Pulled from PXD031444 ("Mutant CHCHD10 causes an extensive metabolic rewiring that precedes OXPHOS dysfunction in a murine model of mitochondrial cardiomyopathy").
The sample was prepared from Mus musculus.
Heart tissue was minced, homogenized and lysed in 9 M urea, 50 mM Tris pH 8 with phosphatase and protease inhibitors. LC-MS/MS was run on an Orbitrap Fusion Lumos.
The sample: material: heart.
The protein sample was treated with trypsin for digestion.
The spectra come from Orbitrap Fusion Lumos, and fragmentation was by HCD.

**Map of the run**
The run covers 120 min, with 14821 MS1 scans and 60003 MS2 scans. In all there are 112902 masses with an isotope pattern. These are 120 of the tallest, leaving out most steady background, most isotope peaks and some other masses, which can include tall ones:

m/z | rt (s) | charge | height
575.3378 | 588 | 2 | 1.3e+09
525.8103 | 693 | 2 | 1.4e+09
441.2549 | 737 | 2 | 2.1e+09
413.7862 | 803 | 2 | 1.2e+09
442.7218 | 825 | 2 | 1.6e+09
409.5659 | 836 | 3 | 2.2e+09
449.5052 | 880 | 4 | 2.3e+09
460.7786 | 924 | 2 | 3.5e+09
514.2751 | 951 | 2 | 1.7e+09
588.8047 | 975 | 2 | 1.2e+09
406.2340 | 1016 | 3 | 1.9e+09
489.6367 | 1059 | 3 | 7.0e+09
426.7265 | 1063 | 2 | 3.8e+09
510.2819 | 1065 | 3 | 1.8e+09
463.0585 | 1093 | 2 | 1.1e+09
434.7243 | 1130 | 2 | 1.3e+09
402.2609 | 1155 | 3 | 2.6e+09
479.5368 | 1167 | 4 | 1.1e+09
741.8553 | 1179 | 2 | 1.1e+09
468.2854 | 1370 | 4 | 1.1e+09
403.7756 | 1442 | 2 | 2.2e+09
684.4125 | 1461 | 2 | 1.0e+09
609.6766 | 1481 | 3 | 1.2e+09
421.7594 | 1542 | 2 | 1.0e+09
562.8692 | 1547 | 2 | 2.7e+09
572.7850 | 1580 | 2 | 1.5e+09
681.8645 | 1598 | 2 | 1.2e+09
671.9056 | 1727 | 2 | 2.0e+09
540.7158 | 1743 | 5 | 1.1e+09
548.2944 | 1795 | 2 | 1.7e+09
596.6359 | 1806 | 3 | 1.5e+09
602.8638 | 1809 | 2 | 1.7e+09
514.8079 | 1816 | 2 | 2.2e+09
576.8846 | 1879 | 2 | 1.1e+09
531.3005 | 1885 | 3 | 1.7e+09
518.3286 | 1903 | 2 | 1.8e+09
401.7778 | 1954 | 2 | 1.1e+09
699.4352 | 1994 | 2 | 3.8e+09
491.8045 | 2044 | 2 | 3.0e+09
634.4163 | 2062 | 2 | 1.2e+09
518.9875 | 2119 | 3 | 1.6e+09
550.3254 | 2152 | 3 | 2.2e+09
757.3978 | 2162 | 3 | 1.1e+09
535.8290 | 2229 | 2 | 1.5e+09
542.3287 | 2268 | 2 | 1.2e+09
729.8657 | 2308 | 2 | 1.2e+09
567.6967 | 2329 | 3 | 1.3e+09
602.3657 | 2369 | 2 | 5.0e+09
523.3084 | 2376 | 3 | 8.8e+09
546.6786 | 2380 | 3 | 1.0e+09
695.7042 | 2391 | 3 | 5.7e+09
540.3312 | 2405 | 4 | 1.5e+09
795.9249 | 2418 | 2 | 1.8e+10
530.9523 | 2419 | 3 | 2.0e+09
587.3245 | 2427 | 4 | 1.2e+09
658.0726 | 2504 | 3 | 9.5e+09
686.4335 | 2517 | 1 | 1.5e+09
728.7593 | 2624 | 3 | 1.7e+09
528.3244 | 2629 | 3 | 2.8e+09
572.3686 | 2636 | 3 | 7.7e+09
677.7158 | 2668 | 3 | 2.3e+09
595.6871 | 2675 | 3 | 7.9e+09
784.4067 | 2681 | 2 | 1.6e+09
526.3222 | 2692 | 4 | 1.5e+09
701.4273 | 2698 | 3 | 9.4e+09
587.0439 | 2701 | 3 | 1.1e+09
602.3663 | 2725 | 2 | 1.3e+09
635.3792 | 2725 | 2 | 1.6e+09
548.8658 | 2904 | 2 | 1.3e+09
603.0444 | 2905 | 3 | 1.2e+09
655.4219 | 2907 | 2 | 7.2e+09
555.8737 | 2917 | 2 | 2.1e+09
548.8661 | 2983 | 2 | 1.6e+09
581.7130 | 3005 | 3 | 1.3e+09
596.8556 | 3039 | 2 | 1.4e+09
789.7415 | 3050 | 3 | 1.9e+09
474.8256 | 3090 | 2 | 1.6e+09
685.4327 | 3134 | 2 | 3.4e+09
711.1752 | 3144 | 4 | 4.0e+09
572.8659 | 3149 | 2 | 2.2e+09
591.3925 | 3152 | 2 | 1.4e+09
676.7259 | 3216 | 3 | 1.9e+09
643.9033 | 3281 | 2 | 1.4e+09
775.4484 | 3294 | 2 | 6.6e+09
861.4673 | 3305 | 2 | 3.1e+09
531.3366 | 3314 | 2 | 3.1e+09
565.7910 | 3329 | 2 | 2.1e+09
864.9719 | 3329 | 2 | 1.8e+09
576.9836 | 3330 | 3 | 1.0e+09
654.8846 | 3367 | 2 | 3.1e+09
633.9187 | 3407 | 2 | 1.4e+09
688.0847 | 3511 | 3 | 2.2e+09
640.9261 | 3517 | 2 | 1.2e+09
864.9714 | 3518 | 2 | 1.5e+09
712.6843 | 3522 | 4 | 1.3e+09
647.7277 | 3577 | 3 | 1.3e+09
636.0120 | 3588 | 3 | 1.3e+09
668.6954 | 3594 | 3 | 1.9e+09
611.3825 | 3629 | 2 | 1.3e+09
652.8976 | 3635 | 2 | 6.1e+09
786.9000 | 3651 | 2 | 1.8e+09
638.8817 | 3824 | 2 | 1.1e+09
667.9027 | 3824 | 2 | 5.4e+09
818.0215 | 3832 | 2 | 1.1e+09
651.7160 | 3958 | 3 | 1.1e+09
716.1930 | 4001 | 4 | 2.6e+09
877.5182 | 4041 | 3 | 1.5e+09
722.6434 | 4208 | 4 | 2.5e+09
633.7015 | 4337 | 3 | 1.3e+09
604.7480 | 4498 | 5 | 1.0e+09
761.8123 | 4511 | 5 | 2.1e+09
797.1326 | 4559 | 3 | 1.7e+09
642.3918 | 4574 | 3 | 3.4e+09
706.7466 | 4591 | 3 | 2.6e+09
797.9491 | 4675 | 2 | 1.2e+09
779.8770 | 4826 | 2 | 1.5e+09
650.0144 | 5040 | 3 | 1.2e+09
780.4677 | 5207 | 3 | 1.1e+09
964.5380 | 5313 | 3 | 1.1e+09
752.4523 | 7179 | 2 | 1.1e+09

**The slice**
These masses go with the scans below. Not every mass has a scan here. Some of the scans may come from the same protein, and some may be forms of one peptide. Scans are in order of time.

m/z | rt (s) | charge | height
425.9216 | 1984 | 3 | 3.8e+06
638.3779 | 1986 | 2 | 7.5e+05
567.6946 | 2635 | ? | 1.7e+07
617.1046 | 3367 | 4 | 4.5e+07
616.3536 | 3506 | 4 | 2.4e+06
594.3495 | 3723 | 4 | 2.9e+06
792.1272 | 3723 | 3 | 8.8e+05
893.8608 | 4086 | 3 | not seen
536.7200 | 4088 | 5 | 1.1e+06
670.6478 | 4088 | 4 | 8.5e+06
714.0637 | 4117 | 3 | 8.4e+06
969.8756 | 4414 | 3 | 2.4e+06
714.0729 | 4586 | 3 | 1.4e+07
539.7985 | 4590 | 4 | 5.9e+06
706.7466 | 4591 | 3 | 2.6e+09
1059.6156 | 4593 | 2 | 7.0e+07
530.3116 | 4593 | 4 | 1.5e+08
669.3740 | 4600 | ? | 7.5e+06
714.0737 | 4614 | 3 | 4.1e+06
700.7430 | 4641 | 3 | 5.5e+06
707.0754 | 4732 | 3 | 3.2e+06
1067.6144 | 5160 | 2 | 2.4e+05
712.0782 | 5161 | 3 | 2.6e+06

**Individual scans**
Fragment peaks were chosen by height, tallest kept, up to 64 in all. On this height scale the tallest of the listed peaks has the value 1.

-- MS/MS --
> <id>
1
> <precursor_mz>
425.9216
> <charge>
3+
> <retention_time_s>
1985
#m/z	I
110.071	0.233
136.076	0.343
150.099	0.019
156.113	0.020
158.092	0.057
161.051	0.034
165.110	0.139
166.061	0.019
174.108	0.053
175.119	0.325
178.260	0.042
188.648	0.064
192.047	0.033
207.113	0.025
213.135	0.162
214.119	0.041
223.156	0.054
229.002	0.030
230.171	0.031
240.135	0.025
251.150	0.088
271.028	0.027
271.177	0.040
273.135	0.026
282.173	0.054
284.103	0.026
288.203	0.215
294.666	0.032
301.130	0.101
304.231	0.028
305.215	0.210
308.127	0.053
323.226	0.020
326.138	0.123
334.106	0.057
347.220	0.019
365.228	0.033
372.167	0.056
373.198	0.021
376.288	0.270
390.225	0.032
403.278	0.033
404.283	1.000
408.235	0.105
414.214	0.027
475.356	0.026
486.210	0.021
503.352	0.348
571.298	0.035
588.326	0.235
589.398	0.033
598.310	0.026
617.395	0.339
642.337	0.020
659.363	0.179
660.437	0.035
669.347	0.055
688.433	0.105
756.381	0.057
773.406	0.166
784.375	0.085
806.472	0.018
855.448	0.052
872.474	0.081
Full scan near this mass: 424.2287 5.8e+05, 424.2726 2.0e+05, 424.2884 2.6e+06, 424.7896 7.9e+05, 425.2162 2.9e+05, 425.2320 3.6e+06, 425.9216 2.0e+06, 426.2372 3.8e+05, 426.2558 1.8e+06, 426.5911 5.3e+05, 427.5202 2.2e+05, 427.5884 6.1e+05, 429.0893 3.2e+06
Peptide call: (+304.21)-VVNAYHLR
Certainty: 0.99
From: 5'-AMP-activated protein kinase catalytic subunit alpha-2 (Prkaa2, Q8BRK8)
Annotation: y1 +R 175.119, y2 +L 288.203, y3(2+) +H 213.135, y4 +Y 588.326, y4(2+) 294.666, y5 +A 659.363, y6 +N 773.406, y7 +V 872.474, b1 +(+304.21)-V 404.283, b2 +V 503.352, b3 +N 617.395, b4 +A 688.433, y1-NH3 158.092, y2-NH3 271.177, y3-NH3 408.235, y4-NH3 571.298, y5-NH3 642.337, y6-NH3 756.381, y7-NH3 855.448, a1 376.288, a2 475.356, a3 589.398, a4 660.437, int(VN) 214.119, int(HL-CO) 223.156, int(HL) 251.150, int(YH-CO) 273.135, int(YH) 301.130, int(AYH) 372.167, int(YHL) 414.214, int(NAYH) 486.210, H immonium 110.071, Y immonium 136.076, tag ion 305.215

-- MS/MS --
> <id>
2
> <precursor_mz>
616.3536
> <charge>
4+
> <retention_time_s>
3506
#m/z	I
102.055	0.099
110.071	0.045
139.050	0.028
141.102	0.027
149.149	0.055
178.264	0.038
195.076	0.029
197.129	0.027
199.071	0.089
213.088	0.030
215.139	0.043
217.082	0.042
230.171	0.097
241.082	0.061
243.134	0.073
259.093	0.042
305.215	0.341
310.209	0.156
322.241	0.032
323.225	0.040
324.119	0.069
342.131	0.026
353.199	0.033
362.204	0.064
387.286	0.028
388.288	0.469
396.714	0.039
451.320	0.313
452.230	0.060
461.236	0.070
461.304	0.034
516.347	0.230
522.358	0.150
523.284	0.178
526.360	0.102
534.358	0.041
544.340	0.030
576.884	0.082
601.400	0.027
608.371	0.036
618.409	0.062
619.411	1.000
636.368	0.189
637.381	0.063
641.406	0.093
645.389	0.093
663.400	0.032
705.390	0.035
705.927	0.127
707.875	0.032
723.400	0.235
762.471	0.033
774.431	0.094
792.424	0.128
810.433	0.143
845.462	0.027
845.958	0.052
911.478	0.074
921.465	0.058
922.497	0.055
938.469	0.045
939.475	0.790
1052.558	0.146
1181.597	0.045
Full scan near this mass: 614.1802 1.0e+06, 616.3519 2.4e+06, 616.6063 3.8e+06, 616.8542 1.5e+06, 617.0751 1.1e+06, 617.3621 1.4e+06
Peptide call: (+304.21)-W(+31.99)LSSEIEETK(+304.21)PAK(+304.21)
Certainty: 0.90
From: NADH dehydrogenase [ubiquinone] 1 alpha subcomplex subunit 9, mitochondrial (Ndufa9, Q9DC69)
Annotation: y1 +K(+304.21) 451.320, y2 +A 522.358, y3 +P 619.411, y3(2+) 310.209, y4(2+) +K(+304.21) 526.360, y5(2+) +T 576.884, y6(2+) +E 641.406, y7(2+) +E 705.927, y8(2+) +I 762.471, b1 +(+304.21)-W(+31.99) 523.284, b2 +L 636.368, b3 +S 723.400, b4 +S 810.433, b5 +E 939.475, b6 +I 1052.558, b7 +E 1181.597, b10(2+) +ETK(+304.21) 922.497, y3-H2O 601.400, b3-H2O 705.390, b4-H2O 792.424, b5-H2O 921.465, a2 608.371, a5 911.478, int(SE-H2O) 199.071, int(EI-CO) 215.139, int(SE) 217.082, int(EE-H2O) 241.082, int(EI) 243.134, int(EE) 259.093, int(TK(+304.21)-H2O) 516.347, int(TK(+304.21)) 534.358, int(ETK(+304.21)-H2O) 645.389, int(ETK(+304.21)) 663.400, E immonium 102.055, tag ion 305.215

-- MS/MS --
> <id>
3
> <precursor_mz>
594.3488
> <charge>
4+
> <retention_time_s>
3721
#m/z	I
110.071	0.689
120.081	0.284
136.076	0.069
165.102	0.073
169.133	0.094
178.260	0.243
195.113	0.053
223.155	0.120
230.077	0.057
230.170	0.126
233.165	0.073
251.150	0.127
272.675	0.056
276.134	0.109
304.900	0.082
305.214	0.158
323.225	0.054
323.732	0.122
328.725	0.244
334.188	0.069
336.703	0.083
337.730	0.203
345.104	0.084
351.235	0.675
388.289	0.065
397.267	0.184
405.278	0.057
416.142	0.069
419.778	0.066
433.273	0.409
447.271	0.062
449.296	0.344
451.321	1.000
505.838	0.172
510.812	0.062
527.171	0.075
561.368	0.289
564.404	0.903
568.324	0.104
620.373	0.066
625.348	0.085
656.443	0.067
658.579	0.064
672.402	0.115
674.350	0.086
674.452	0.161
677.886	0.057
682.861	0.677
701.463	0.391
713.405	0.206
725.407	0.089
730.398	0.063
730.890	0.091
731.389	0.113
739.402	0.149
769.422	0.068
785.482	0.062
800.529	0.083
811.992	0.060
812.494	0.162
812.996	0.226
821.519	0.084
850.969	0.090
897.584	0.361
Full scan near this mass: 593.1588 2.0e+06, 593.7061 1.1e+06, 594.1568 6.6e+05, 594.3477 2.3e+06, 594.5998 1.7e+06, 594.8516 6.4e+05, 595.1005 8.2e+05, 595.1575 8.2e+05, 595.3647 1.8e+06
Peptide call: QK(+304.21)LFQADNDLPVHLK(+304.21)
Certainty: 0.98
From: Cytochrome c oxidase subunit 7A1, mitochondrial (Cox7a1, P56392)
Annotation: y1 +K(+304.21) 451.321, y2 +L 564.404, y3 +H 701.463, y3(2+) 351.235, y4 +V 800.529, y5 +P 897.584, y5(2+) 449.296, y6(2+) +L 505.838, y8(2+) +ND 620.373, y9(2+) +D 677.886, y10(2+) +A 713.405, y12(2+) +FQ 850.969, b2 +QK(+304.21) 561.368, b3 +L 674.452, b3(2+) 337.730, b4 +F 821.519, b6(2+) +QA 510.812, b7(2+) +D 568.324, b8(2+) +N 625.348, b9(2+) +D 682.861, b10(2+) +L 739.402, b2-NH3(2+) 272.675, b3-H2O 656.443, b3-H2O(2+) 328.725, b9-NH3(2+) 674.350, b10-H2O(2+) 730.398, b10-NH3(2+) 730.890, int(HL-CO) 223.155, int(DN) 230.077, int(HL) 251.150, int(FQ) 276.134, int(PVH) 334.188, int(DND) 345.104, int(ADND) 416.142, int(LPVH) 447.271, H immonium 110.071, F immonium 120.081, tag ion 305.214, b10-NH3(2+) iso1 731.389

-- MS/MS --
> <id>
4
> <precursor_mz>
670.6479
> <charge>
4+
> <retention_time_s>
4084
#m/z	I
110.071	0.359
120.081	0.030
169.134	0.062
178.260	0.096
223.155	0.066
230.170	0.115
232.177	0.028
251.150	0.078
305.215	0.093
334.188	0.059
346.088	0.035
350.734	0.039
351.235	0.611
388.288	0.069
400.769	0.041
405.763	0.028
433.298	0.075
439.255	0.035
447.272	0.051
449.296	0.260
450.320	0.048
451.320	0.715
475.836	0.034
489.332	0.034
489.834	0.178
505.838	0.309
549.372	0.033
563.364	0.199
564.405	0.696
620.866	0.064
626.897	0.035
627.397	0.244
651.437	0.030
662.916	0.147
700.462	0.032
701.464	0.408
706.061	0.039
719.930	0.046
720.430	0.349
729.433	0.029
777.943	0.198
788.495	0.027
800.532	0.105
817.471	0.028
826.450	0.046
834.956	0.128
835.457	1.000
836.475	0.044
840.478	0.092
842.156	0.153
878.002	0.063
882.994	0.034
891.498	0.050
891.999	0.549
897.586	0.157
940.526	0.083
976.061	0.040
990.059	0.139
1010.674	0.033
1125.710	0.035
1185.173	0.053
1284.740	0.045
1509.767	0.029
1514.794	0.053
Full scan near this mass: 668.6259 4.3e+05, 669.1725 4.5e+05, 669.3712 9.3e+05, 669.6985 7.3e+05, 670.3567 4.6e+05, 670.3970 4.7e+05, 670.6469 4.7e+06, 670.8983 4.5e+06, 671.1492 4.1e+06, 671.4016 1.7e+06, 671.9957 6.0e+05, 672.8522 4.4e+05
Against scan 3, the neutral mass is about 305.20 Da heavier. The peaks in common include scan 3's y1, y2, y3, y3(2+), y4, y5, y5(2+) and y6(2+). Moved by the same mass, divided by the ion's charge: that scan's b8(2+) to 777.943, b9(2+) to 835.457, b10(2+) to 891.999.
Peptide call: (+304.21)-QK(+304.21)LFQADN(+0.98)DLPVHLK(+304.21)
Certainty: 0.99
From: Cytochrome c oxidase subunit 7A1, mitochondrial (Cox7a1, P56392)
Annotation: y1 +K(+304.21) 451.320, y2 +L 564.405, y3 +H 701.464, y3(2+) 351.235, y4 +V 800.532, y4(2+) 400.769, y5 +P 897.586, y5(2+) 449.296, y6 +L 1010.674, y6(2+) 505.838, y8(2+) +N(+0.98)D 620.866, b3(2+) +(+304.21)-QK(+304.21)L 489.834, b4(2+) +F 563.364, b5(2+) +Q 627.397, b6(2+) +A 662.916, b7(2+) +D 720.430, b8(2+) +N(+0.98) 777.943, b9(2+) +D 835.457, b10(2+) +L 891.999, b11(2+) +P 940.526, b12(2+) +V 990.059, b13(3+) +H 706.061, b9-H2O(2+) 826.450, b10-H2O(2+) 882.994, int(HL-CO) 223.155, int(HL) 251.150, int(PVH) 334.188, int(DN(+0.98)D) 346.088, int(LPVH) 447.272, H immonium 110.071, F immonium 120.081, tag ion 305.215

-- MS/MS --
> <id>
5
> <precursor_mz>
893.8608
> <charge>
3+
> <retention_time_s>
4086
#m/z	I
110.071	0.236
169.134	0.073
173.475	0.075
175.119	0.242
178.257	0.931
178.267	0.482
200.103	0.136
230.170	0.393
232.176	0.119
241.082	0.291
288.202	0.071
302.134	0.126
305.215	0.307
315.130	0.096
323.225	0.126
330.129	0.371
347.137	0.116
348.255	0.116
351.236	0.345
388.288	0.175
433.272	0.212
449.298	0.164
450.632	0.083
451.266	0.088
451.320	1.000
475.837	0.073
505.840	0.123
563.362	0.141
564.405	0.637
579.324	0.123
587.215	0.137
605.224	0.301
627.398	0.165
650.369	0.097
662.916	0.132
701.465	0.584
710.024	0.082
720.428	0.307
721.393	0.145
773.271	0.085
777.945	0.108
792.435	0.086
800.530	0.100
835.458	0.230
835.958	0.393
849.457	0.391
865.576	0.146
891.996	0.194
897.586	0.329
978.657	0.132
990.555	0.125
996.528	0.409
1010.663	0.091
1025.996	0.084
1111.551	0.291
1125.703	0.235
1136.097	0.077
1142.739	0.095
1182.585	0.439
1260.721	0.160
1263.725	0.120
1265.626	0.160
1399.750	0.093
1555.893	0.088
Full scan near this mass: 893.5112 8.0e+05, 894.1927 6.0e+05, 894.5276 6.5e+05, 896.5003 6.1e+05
Same neutral mass as scan 4, in a different charge state and at about the same time. Shared peaks include that scan's y2, y3, y3(2+), y4, y5, y5(2+), y6 and y6(2+).
Peptide call: (+304.21)-QK(+304.21)LFQADN(+0.98)DLPVHLK(+304.21)
Certainty: 0.99
From: Cytochrome c oxidase subunit 7A1, mitochondrial (Cox7a1, P56392)
Annotation: y1 +K(+304.21) 451.320, y2 +L 564.405, y3 +H 701.465, y3(2+) 351.236, y4 +V 800.530, y5 +P 897.586, y5(2+) 449.298, y6 +L 1010.663, y6(2+) 505.840, y7 +D 1125.703, b1 +(+304.21)-Q 433.272, b2 +K(+304.21) 865.576, b3 +L 978.657, b4(2+) +F 563.362, b5(2+) +Q 627.398, b6(2+) +A 662.916, b7(2+) +D 720.428, b8(2+) +N(+0.98) 777.945, b9(2+) +D 835.458, b10(2+) +L 891.996, int(QAD) 315.130, H immonium 110.071, tag ion 305.215, b9(2+) iso1 835.958

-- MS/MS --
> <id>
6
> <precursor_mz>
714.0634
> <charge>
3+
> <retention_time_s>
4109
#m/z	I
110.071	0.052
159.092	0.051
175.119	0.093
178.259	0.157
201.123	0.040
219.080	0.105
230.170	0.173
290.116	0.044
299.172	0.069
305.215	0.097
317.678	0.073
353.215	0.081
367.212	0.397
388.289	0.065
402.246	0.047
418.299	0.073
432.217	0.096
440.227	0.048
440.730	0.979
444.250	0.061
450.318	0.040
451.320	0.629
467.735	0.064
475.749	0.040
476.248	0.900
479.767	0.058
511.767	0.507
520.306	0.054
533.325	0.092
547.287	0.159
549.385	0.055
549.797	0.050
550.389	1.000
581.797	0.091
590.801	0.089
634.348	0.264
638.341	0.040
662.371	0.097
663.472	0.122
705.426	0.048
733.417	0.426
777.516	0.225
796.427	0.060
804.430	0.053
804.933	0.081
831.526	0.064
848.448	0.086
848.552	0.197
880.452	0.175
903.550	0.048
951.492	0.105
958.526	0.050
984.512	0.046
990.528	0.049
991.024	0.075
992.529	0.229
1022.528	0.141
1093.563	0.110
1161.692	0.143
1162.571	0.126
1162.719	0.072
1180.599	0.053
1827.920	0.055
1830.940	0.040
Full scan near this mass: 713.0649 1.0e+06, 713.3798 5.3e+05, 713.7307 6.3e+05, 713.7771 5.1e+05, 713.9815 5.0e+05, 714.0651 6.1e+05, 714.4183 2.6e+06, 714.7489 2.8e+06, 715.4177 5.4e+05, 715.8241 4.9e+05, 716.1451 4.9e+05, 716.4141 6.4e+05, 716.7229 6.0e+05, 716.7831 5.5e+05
Peptide call: (+304.21)-LDEWMPTK(+304.21)ENLR
Certainty: 0.90
From: Large ribosomal subunit protein mL39 (Mrpl39, Q9JKF7)
Annotation: y1 +R 175.119, y3 +NL 402.246, y7 1161.692, y10(2+) +EWM 804.430, b1 +(+304.21)-L 418.299, b2 +D 533.325, b3 +E 662.371, b4 +W 848.448, W immonium 159.092, tag ion 305.215, y10(2+) iso1 804.933

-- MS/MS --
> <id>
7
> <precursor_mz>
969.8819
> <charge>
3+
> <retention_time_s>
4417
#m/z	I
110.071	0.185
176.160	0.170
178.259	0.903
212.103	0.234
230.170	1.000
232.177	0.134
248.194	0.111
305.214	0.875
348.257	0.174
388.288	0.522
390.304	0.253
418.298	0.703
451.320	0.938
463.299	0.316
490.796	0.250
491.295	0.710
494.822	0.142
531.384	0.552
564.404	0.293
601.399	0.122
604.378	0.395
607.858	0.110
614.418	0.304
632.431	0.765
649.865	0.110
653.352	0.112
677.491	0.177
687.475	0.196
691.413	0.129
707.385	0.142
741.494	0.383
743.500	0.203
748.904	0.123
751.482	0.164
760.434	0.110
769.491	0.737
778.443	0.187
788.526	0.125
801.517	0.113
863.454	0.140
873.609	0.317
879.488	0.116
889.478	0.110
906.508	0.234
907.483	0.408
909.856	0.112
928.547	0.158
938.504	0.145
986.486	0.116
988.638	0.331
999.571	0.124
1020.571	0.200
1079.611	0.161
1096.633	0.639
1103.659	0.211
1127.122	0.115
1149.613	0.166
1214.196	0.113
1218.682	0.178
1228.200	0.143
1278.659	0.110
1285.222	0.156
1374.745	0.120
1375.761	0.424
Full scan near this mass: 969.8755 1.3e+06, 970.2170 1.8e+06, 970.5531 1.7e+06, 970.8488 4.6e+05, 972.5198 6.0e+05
Peptide call: (+304.21)-WLSSEIEETK(+304.21)PAK(+304.21)TVNY
Certainty: 0.99
From: NADH dehydrogenase [ubiquinone] 1 alpha subcomplex subunit 9, mitochondrial (Ndufa9, Q9DC69)
Annotation: y5 928.547, y7 +PA 1096.633, b1 +(+304.21)-W 491.295, b2 +L 604.378, b3 +S 691.413, b4 +S 778.443, b5 +E 907.483, b6 +I 1020.571, b7 +E 1149.613, b8 +E 1278.659, b10(2+) +TK(+304.21) 906.508, y7-NH3 1079.611, b4-H2O 760.434, b5-H2O 889.478, a1 463.299, a5 879.488, int(K(+304.21)PA) 601.399, int(PAK(+304.21)TV) 801.517, tag ion 305.214

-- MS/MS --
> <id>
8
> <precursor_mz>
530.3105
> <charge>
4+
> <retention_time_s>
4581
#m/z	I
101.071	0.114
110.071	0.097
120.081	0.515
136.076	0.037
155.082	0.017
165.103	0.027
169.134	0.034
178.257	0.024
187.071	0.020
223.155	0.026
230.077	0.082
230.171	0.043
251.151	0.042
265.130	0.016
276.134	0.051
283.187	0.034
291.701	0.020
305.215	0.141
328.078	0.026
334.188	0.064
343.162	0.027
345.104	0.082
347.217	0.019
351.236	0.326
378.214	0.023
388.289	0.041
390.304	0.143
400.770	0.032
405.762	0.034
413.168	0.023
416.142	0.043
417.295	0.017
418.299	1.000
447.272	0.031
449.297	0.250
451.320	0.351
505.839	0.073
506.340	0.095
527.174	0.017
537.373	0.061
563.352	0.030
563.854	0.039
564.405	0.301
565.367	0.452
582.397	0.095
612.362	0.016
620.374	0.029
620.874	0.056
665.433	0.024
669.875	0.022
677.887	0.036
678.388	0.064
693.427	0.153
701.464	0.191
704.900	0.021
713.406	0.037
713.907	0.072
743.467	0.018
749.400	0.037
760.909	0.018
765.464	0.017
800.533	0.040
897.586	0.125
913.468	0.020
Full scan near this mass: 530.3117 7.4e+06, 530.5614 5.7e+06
Compared with scan 3, the neutral mass is about 256.15 Da lighter. The peaks in common include scan 3's y3(2+), y4, y5, y5(2+), y6(2+), y8(2+), y9(2+) and y10(2+). Moved by the same mass: that scan's b3 to 418.299 (b1 here), b4 to 565.367 (b2 here).
Peptide call: (+304.21)-LFQADNDLPVHLK(+304.21)
Certainty: 0.99
From: Cytochrome c oxidase subunit 7A1, mitochondrial (Cox7a1, P56392)
Annotation: y1 +K(+304.21) 451.320, y2 +L 564.405, y3 +H 701.464, y3(2+) 351.236, y4 +V 800.533, y4(2+) 400.770, y5 +P 897.586, y5(2+) 449.297, y6(2+) +L 505.839, y7(2+) +D 563.352, y8(2+) +N 620.374, y9(2+) +D 677.887, y10(2+) +A 713.406, b1 +(+304.21)-L 418.299, b2 +F 565.367, b3 +Q 693.427, a1 390.304, a2 537.373, a3 665.433, int(AD) 187.071, int(HL-CO) 223.155, int(DN) 230.077, int(HL) 251.151, int(FQ) 276.134, int(PVH) 334.188, int(NDL) 343.162, int(DND) 345.104, int(ADND) 416.142, int(LPVH) 447.272, Q immonium 101.071, H immonium 110.071, F immonium 120.081, tag ion 305.215, y7(2+) iso1 563.854

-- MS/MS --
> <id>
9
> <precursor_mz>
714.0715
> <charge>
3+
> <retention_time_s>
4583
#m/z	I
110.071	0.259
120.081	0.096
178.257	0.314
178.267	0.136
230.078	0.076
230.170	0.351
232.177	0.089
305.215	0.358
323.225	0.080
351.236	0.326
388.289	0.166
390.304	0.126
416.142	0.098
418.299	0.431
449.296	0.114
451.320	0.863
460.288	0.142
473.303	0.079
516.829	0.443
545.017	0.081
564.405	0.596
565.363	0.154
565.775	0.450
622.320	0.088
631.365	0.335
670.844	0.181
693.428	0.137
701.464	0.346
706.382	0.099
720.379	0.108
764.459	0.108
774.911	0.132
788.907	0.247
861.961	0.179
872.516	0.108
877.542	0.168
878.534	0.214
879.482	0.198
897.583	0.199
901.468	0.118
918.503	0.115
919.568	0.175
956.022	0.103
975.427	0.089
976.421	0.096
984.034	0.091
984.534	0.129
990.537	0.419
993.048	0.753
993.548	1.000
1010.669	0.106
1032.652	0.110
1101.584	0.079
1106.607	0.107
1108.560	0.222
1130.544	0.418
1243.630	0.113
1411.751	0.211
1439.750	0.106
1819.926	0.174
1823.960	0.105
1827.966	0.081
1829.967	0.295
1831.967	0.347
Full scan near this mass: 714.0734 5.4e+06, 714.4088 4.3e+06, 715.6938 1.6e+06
Against scan 8, the neutral mass is about 21.98 Da heavier. The peaks in common include that scan's b2, b3, y1, y2, y3, y3(2+), y5 and y5(2+). Shifted by that mass, divided by the ion's charge: scan 8's y8(2+) to 631.365.
Peptide call: (+304.21)-LFQADNDLPVHLK(+304.21) with a sodium ion in place of a proton (+21.982 Da); the site is not settled
Certainty: 0.90
From: Cytochrome c oxidase subunit 7A1, mitochondrial (Cox7a1, P56392)
Annotation: y1 +K(+304.21) 451.320, y2 +L 564.405, y3 +H 701.464, y3(2+) 351.236, y5 +PV 897.583, y5(2+) 449.296, y6 +L 1010.669, y8(2+) +ND(+21.98) 631.365, y12(2+) 861.961, b1 +(+304.21)-L 418.299, b2 +F 565.363, b3 +Q 693.428, b4 +A 764.459, b5 +D 879.482, b7 +ND(+21.98) 1130.544, b8 +L 1243.630, b10 +PV 1439.750, b11(2+) +H 788.907, a1 390.304, a10 1411.751, int(DN) 230.078, H immonium 110.071, F immonium 120.081, tag ion 305.215

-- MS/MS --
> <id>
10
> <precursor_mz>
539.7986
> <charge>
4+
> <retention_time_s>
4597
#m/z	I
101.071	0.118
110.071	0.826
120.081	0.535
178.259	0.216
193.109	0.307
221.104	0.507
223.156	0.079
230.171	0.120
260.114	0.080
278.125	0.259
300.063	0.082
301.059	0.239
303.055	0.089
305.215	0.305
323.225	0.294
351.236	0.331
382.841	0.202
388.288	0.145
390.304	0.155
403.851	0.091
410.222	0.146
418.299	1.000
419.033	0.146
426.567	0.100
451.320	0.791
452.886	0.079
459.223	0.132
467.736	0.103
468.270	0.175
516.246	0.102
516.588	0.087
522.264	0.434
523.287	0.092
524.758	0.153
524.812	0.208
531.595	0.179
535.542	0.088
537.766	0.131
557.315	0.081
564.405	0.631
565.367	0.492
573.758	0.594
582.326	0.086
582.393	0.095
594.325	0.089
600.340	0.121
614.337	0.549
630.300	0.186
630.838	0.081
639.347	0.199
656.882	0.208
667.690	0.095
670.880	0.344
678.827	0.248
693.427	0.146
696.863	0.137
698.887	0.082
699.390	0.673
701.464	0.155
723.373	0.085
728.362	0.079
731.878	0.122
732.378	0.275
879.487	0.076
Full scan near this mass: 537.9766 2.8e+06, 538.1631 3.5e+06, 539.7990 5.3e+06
Peptide call: no reliable match

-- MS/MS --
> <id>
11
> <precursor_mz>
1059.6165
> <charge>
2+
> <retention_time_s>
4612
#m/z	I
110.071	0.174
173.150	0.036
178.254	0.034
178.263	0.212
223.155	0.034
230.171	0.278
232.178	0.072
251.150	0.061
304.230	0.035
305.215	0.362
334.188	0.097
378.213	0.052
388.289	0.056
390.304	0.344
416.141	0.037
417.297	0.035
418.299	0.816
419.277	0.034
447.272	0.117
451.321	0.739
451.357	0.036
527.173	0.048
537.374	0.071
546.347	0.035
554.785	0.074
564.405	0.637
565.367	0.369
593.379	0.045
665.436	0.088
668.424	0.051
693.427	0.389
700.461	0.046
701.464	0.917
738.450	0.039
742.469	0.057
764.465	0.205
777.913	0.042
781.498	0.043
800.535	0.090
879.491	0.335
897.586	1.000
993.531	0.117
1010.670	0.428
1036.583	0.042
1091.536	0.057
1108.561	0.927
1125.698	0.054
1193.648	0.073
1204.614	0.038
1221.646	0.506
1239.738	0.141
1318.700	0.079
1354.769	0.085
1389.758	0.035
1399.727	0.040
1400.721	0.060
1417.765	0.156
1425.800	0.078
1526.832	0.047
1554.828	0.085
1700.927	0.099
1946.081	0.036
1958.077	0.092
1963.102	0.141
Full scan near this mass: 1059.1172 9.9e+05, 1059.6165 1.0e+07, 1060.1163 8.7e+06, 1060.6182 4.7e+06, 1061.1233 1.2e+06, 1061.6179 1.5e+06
Same neutral mass as scan 8, in a different charge state. The peaks in common include that scan's b1, b2, b3, y1, y2, y3, y4 and y5.
Peptide call: (+304.21)-LFQADNDLPVHLK(+304.21)
Certainty: 0.99
From: Cytochrome c oxidase subunit 7A1, mitochondrial (Cox7a1, P56392)
Annotation: y1 +K(+304.21) 451.321, y2 +L 564.405, y3 +H 701.464, y4 +V 800.535, y5 +P 897.586, y6 +L 1010.670, y7 +D 1125.698, y8 +N 1239.738, y9 +D 1354.769, y10 +A 1425.800, y12 +FQ 1700.927, b1 +(+304.21)-L 418.299, b2 +F 565.367, b3 +Q 693.427, b4 +A 764.465, b5 +D 879.491, b6 +N 993.531, b7 +D 1108.561, b8 +L 1221.646, b9 +P 1318.700, b10 +V 1417.765, b11 +H 1554.828, b11(2+) 777.913, b7-NH3 1091.536, b8-NH3 1204.614, a1 390.304, a2 537.374, a3 665.436, a8 1193.648, a11 1526.832, int(HL-CO) 223.155, int(HL) 251.150, int(PVH) 334.188, int(ADND) 416.141, int(LPVH) 447.272, H immonium 110.071, tag ion 305.215

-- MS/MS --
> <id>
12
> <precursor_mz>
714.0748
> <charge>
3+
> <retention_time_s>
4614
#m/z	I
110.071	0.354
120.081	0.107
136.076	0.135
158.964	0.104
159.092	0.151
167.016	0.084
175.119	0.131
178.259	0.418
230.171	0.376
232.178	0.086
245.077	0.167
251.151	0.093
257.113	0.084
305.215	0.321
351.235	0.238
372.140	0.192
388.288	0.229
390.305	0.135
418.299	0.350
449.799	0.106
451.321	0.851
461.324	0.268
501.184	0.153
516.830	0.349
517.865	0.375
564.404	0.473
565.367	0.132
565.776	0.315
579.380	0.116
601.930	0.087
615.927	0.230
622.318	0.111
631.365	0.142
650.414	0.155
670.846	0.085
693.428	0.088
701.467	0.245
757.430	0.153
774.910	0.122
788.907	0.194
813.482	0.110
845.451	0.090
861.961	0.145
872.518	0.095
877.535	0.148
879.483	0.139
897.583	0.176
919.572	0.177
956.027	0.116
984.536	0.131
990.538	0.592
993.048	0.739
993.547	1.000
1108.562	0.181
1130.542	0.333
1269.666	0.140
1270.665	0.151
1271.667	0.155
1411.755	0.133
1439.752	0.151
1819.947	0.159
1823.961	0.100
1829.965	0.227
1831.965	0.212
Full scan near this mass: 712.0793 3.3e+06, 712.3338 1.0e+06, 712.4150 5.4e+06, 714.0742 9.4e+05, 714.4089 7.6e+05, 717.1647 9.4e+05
Same precursor as scan 9. Recurring here: that scan's b11(2+), y1, y2, y3, y3(2+), y5, y8(2+) and y12(2+).
Peptide call: (+304.21)-LFQADNDLPVHLK(+304.21) plus a sodium ion in place of a proton (+21.982 Da), site not determined
Certainty: 0.90
From: Cytochrome c oxidase subunit 7A1, mitochondrial (Cox7a1, P56392)
Annotation: y1 +K(+304.21) 451.321, y2 +L 564.404, y3 +H 701.467, y3(2+) 351.235, y5 +PV 897.583, y8(2+) +ND(+21.98)L 631.365, y12(2+) 861.961, b1 +(+304.21)-L 418.299, b2 +F 565.367, b3 +Q 693.428, b5 +AD 879.483, b7 +ND(+21.98) 1130.542, b10 +LPV 1439.752, b11(2+) +H 788.907, b12(2+) +L 845.451, a1 390.305, a10 1411.755, H immonium 110.071, F immonium 120.081, tag ion 305.215

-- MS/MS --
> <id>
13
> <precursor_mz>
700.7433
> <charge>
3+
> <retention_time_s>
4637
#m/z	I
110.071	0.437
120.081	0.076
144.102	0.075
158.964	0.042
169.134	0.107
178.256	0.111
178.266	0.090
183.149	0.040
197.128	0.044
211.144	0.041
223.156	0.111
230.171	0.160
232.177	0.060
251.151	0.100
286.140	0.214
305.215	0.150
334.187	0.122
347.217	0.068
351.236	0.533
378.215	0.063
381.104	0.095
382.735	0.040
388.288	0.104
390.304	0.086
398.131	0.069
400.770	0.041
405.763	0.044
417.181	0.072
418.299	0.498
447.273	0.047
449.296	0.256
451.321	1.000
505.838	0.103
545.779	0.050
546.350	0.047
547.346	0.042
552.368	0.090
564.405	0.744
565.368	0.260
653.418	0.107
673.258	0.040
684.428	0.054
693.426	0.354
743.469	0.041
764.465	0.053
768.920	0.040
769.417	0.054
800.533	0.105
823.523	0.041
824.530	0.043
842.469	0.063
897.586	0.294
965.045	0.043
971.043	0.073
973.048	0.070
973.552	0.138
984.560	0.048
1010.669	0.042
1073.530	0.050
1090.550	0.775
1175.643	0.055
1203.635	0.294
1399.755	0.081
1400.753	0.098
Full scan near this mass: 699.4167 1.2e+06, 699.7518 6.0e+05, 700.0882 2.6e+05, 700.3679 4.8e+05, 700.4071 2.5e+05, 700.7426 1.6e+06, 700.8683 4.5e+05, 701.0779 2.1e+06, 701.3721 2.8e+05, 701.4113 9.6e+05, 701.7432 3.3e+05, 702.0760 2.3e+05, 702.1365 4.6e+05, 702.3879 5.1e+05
Peptide call: (+304.21)-LFQAD(-18.01)NDLPVHLK(+304.21)
Certainty: 0.45
Lower-ranked matches: (+304.21)-LFQADND(-18.01)LPVHLK(+304.21) (confidence 0.45)
These differ only in where the modification sits.
From: Cytochrome c oxidase subunit 7A1, mitochondrial (Cox7a1, P56392)
Annotation for the first candidate: y1 +K(+304.21) 451.321, y2 +L 564.405, y3(2+) +H 351.236, y4 +V 800.533, y4(2+) 400.770, y5 +P 897.586, y5(2+) 449.296, y6 +L 1010.669, y6(2+) 505.838, b1 +(+304.21)-L 418.299, b2 +F 565.368, b3 +Q 693.426, b4 +A 764.465, b7 +D(-18.01)ND 1090.550, b8 +L 1203.635, b10 +PV 1399.755, b7-NH3 1073.530, a1 390.304, a8 1175.643, int(PV-CO) 169.134, int(LP-CO) 183.149, int(PV) 197.128, int(LP) 211.144, int(HL-CO) 223.156, int(HL) 251.151, int(PVH) 334.187, int(AD(-18.01)ND) 398.131, int(LPVH) 447.273, H immonium 110.071, F immonium 120.081, tag ion 305.215, b10 iso1 1400.753

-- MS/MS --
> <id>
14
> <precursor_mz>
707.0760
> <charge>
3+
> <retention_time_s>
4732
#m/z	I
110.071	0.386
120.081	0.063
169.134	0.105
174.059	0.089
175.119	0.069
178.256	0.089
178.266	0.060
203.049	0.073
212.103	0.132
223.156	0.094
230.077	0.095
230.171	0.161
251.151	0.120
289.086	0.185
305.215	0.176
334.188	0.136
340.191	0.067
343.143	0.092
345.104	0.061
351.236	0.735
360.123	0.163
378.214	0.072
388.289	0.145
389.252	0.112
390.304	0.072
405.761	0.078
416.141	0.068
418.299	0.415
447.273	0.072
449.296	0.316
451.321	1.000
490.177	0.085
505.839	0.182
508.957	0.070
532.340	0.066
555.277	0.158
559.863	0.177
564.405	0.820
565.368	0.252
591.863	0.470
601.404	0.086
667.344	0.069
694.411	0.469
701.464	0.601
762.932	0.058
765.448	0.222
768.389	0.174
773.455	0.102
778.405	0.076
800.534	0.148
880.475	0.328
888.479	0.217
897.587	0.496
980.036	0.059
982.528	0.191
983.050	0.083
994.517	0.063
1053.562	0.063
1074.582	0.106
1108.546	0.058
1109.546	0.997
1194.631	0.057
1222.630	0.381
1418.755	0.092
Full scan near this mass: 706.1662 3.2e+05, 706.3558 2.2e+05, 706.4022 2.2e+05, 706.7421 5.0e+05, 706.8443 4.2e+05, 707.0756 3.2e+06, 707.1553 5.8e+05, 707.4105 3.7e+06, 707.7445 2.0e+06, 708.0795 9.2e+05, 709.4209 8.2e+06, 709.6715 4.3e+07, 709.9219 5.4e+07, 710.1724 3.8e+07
Relative to scan 11, this peptide measures about 0.99 Da heavier. Recurring here: scan 11's b1, b2, y1, y2, y3, y4 and y5. Shifted by that mass: that scan's b3 to 694.411, b4 to 765.448, b5 to 880.475, b6 to 994.517, b7 to 1109.546.
Peptide call: (+304.21)-LFQ(+0.98)ADNDLPVHLK(+304.21)
Certainty: 0.99
From: Cytochrome c oxidase subunit 7A1, mitochondrial (Cox7a1, P56392)
Annotation: y1 +K(+304.21) 451.321, y2 +L 564.405, y3 +H 701.464, y3(2+) 351.236, y4 +V 800.534, y5 +P 897.587, y5(2+) 449.296, y6(2+) +L 505.839, b1 +(+304.21)-L 418.299, b2 +F 565.368, b3 +Q(+0.98) 694.411, b4 +A 765.448, b5 +D 880.475, b6 +N 994.517, b7 +D 1109.546, b8 +L 1222.630, b10 +PV 1418.755, b11(2+) +H 778.405, a1 390.304, a8 1194.631, int(HL-CO) 223.156, int(DN) 230.077, int(HL) 251.151, int(PVH) 334.188, int(DND) 345.104, int(ADND) 416.141, int(LPVH) 447.273, H immonium 110.071, F immonium 120.081, tag ion 305.215

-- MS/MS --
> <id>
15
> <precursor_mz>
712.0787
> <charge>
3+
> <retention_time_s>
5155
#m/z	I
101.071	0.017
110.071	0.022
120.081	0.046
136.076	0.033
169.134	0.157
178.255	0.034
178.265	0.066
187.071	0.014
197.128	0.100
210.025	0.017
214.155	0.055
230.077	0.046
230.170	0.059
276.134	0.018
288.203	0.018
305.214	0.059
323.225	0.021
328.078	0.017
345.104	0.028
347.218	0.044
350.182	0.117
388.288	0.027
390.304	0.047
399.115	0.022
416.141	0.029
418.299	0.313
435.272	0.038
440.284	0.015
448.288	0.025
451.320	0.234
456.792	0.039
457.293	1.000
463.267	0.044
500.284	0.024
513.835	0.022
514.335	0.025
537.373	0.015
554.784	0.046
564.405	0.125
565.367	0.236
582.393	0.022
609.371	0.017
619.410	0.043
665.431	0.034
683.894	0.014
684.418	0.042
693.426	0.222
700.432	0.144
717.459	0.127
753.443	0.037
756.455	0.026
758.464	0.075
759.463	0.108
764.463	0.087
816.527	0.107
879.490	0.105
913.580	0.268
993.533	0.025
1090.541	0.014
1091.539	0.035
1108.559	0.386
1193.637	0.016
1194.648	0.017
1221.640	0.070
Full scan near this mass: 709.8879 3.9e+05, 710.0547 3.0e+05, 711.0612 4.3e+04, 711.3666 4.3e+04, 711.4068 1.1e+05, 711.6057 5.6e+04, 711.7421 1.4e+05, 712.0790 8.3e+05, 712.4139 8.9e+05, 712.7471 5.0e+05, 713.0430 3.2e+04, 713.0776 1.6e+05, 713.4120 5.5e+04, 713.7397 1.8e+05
Against scan 11, the neutral mass is about 16.00 Da heavier. Shared peaks include that scan's b3, b4, b5, b6, b7, b8, y1 and y2. Shifted by that mass: that scan's y3 to 717.459, y4 to 816.527, y5 to 913.580.
Peptide call: (+304.21)-LFQADNDLPVH(+15.99)LK(+304.21)
Certainty: 0.90
From: Cytochrome c oxidase subunit 7A1, mitochondrial (Cox7a1, P56392)
Annotation: y1 +K(+304.21) 451.320, y2 +L 564.405, y3 +H(+15.99) 717.459, y4 +V 816.527, y5 +P 913.580, y5(2+) 457.293, y6(2+) +L 513.835, b1 +(+304.21)-L 418.299, b2 +F 565.367, b3 +Q 693.426, b4 +A 764.463, b5 +D 879.490, b6 +N 993.533, b7 +D 1108.559, b8 +L 1221.640, y3-NH3 700.432, b7-H2O 1090.541, b7-NH3 1091.539, a1 390.304, a2 537.373, a3 665.431, int(PV-CO) 169.134, int(AD) 187.071, int(PV) 197.128, int(DN) 230.077, int(FQ) 276.134, int(DND) 345.104, int(PVH(+15.99)) 350.182, int(ADND) 416.141, int(LPVH(+15.99)) 463.267, Q immonium 101.071, H immonium 110.071, F immonium 120.081, tag ion 305.214, y6(2+) iso1 514.335

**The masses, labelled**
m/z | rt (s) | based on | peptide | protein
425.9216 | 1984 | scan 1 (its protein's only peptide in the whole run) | (+304.21)-VVNAYHLR | Prkaa2 (rests on one peptide)
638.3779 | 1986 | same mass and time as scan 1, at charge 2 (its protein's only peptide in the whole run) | (+304.21)-VVNAYHLR | Prkaa2 (rests on one peptide)
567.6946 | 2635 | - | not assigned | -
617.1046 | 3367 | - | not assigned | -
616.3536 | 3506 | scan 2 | (+304.21)-W(+31.99)LSSEIEETK(+304.21)PAK(+304.21) | Ndufa9
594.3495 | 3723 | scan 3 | QK(+304.21)LFQADNDLPVHLK(+304.21) | Cox7a1
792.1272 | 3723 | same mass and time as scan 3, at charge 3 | QK(+304.21)LFQADNDLPVHLK(+304.21) | Cox7a1
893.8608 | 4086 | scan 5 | (+304.21)-QK(+304.21)LFQADN(+0.98)DLPVHLK(+304.21) | Cox7a1
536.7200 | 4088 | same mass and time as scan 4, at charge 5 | (+304.21)-QK(+304.21)LFQADN(+0.98)DLPVHLK(+304.21) | Cox7a1
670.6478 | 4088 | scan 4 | (+304.21)-QK(+304.21)LFQADN(+0.98)DLPVHLK(+304.21) | Cox7a1
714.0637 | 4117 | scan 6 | (+304.21)-LDEWMPTK(+304.21)ENLR | Mrpl39
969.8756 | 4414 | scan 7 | (+304.21)-WLSSEIEETK(+304.21)PAK(+304.21)TVNY | Ndufa9
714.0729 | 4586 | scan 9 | (+304.21)-LFQADNDLPVHLK(+304.21), carrying a sodium ion in place of a proton (+21.982 Da) at an undetermined site | Cox7a1
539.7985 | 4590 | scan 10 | not assigned | -
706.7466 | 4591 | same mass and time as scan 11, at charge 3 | (+304.21)-LFQADNDLPVHLK(+304.21) | Cox7a1
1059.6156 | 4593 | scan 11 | (+304.21)-LFQADNDLPVHLK(+304.21) | Cox7a1
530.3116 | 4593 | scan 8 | (+304.21)-LFQADNDLPVHLK(+304.21) | Cox7a1
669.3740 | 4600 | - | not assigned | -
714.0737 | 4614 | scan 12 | (+304.21)-LFQADNDLPVHLK(+304.21), carrying a sodium ion in place of a proton (+21.982 Da) at an undetermined site | Cox7a1
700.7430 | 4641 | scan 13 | (+304.21)-LFQAD(-18.01)NDLPVHLK(+304.21) (site uncertain) | Cox7a1
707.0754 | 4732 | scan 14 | (+304.21)-LFQ(+0.98)ADNDLPVHLK(+304.21) | Cox7a1
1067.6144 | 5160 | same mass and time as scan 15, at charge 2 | (+304.21)-LFQADNDLPVH(+15.99)LK(+304.21) | Cox7a1
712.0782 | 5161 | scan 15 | (+304.21)-LFQADNDLPVH(+15.99)LK(+304.21) | Cox7a1

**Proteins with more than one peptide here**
- Scans 2 and 7: 2 peptides of NADH dehydrogenase [ubiquinone] 1 alpha subcomplex subunit 9, mitochondrial (Ndufa9, Q9DC69). These scans cover residues 361-377 of its 377 residues.
- Scans 3, 4, 5, 8, 9, 11, 12, 13, 14 and 15: 2 peptides of Cytochrome c oxidase subunit 7A1, mitochondrial (Cox7a1, P56392). These scans cover residues 30-44 of its 80 residues.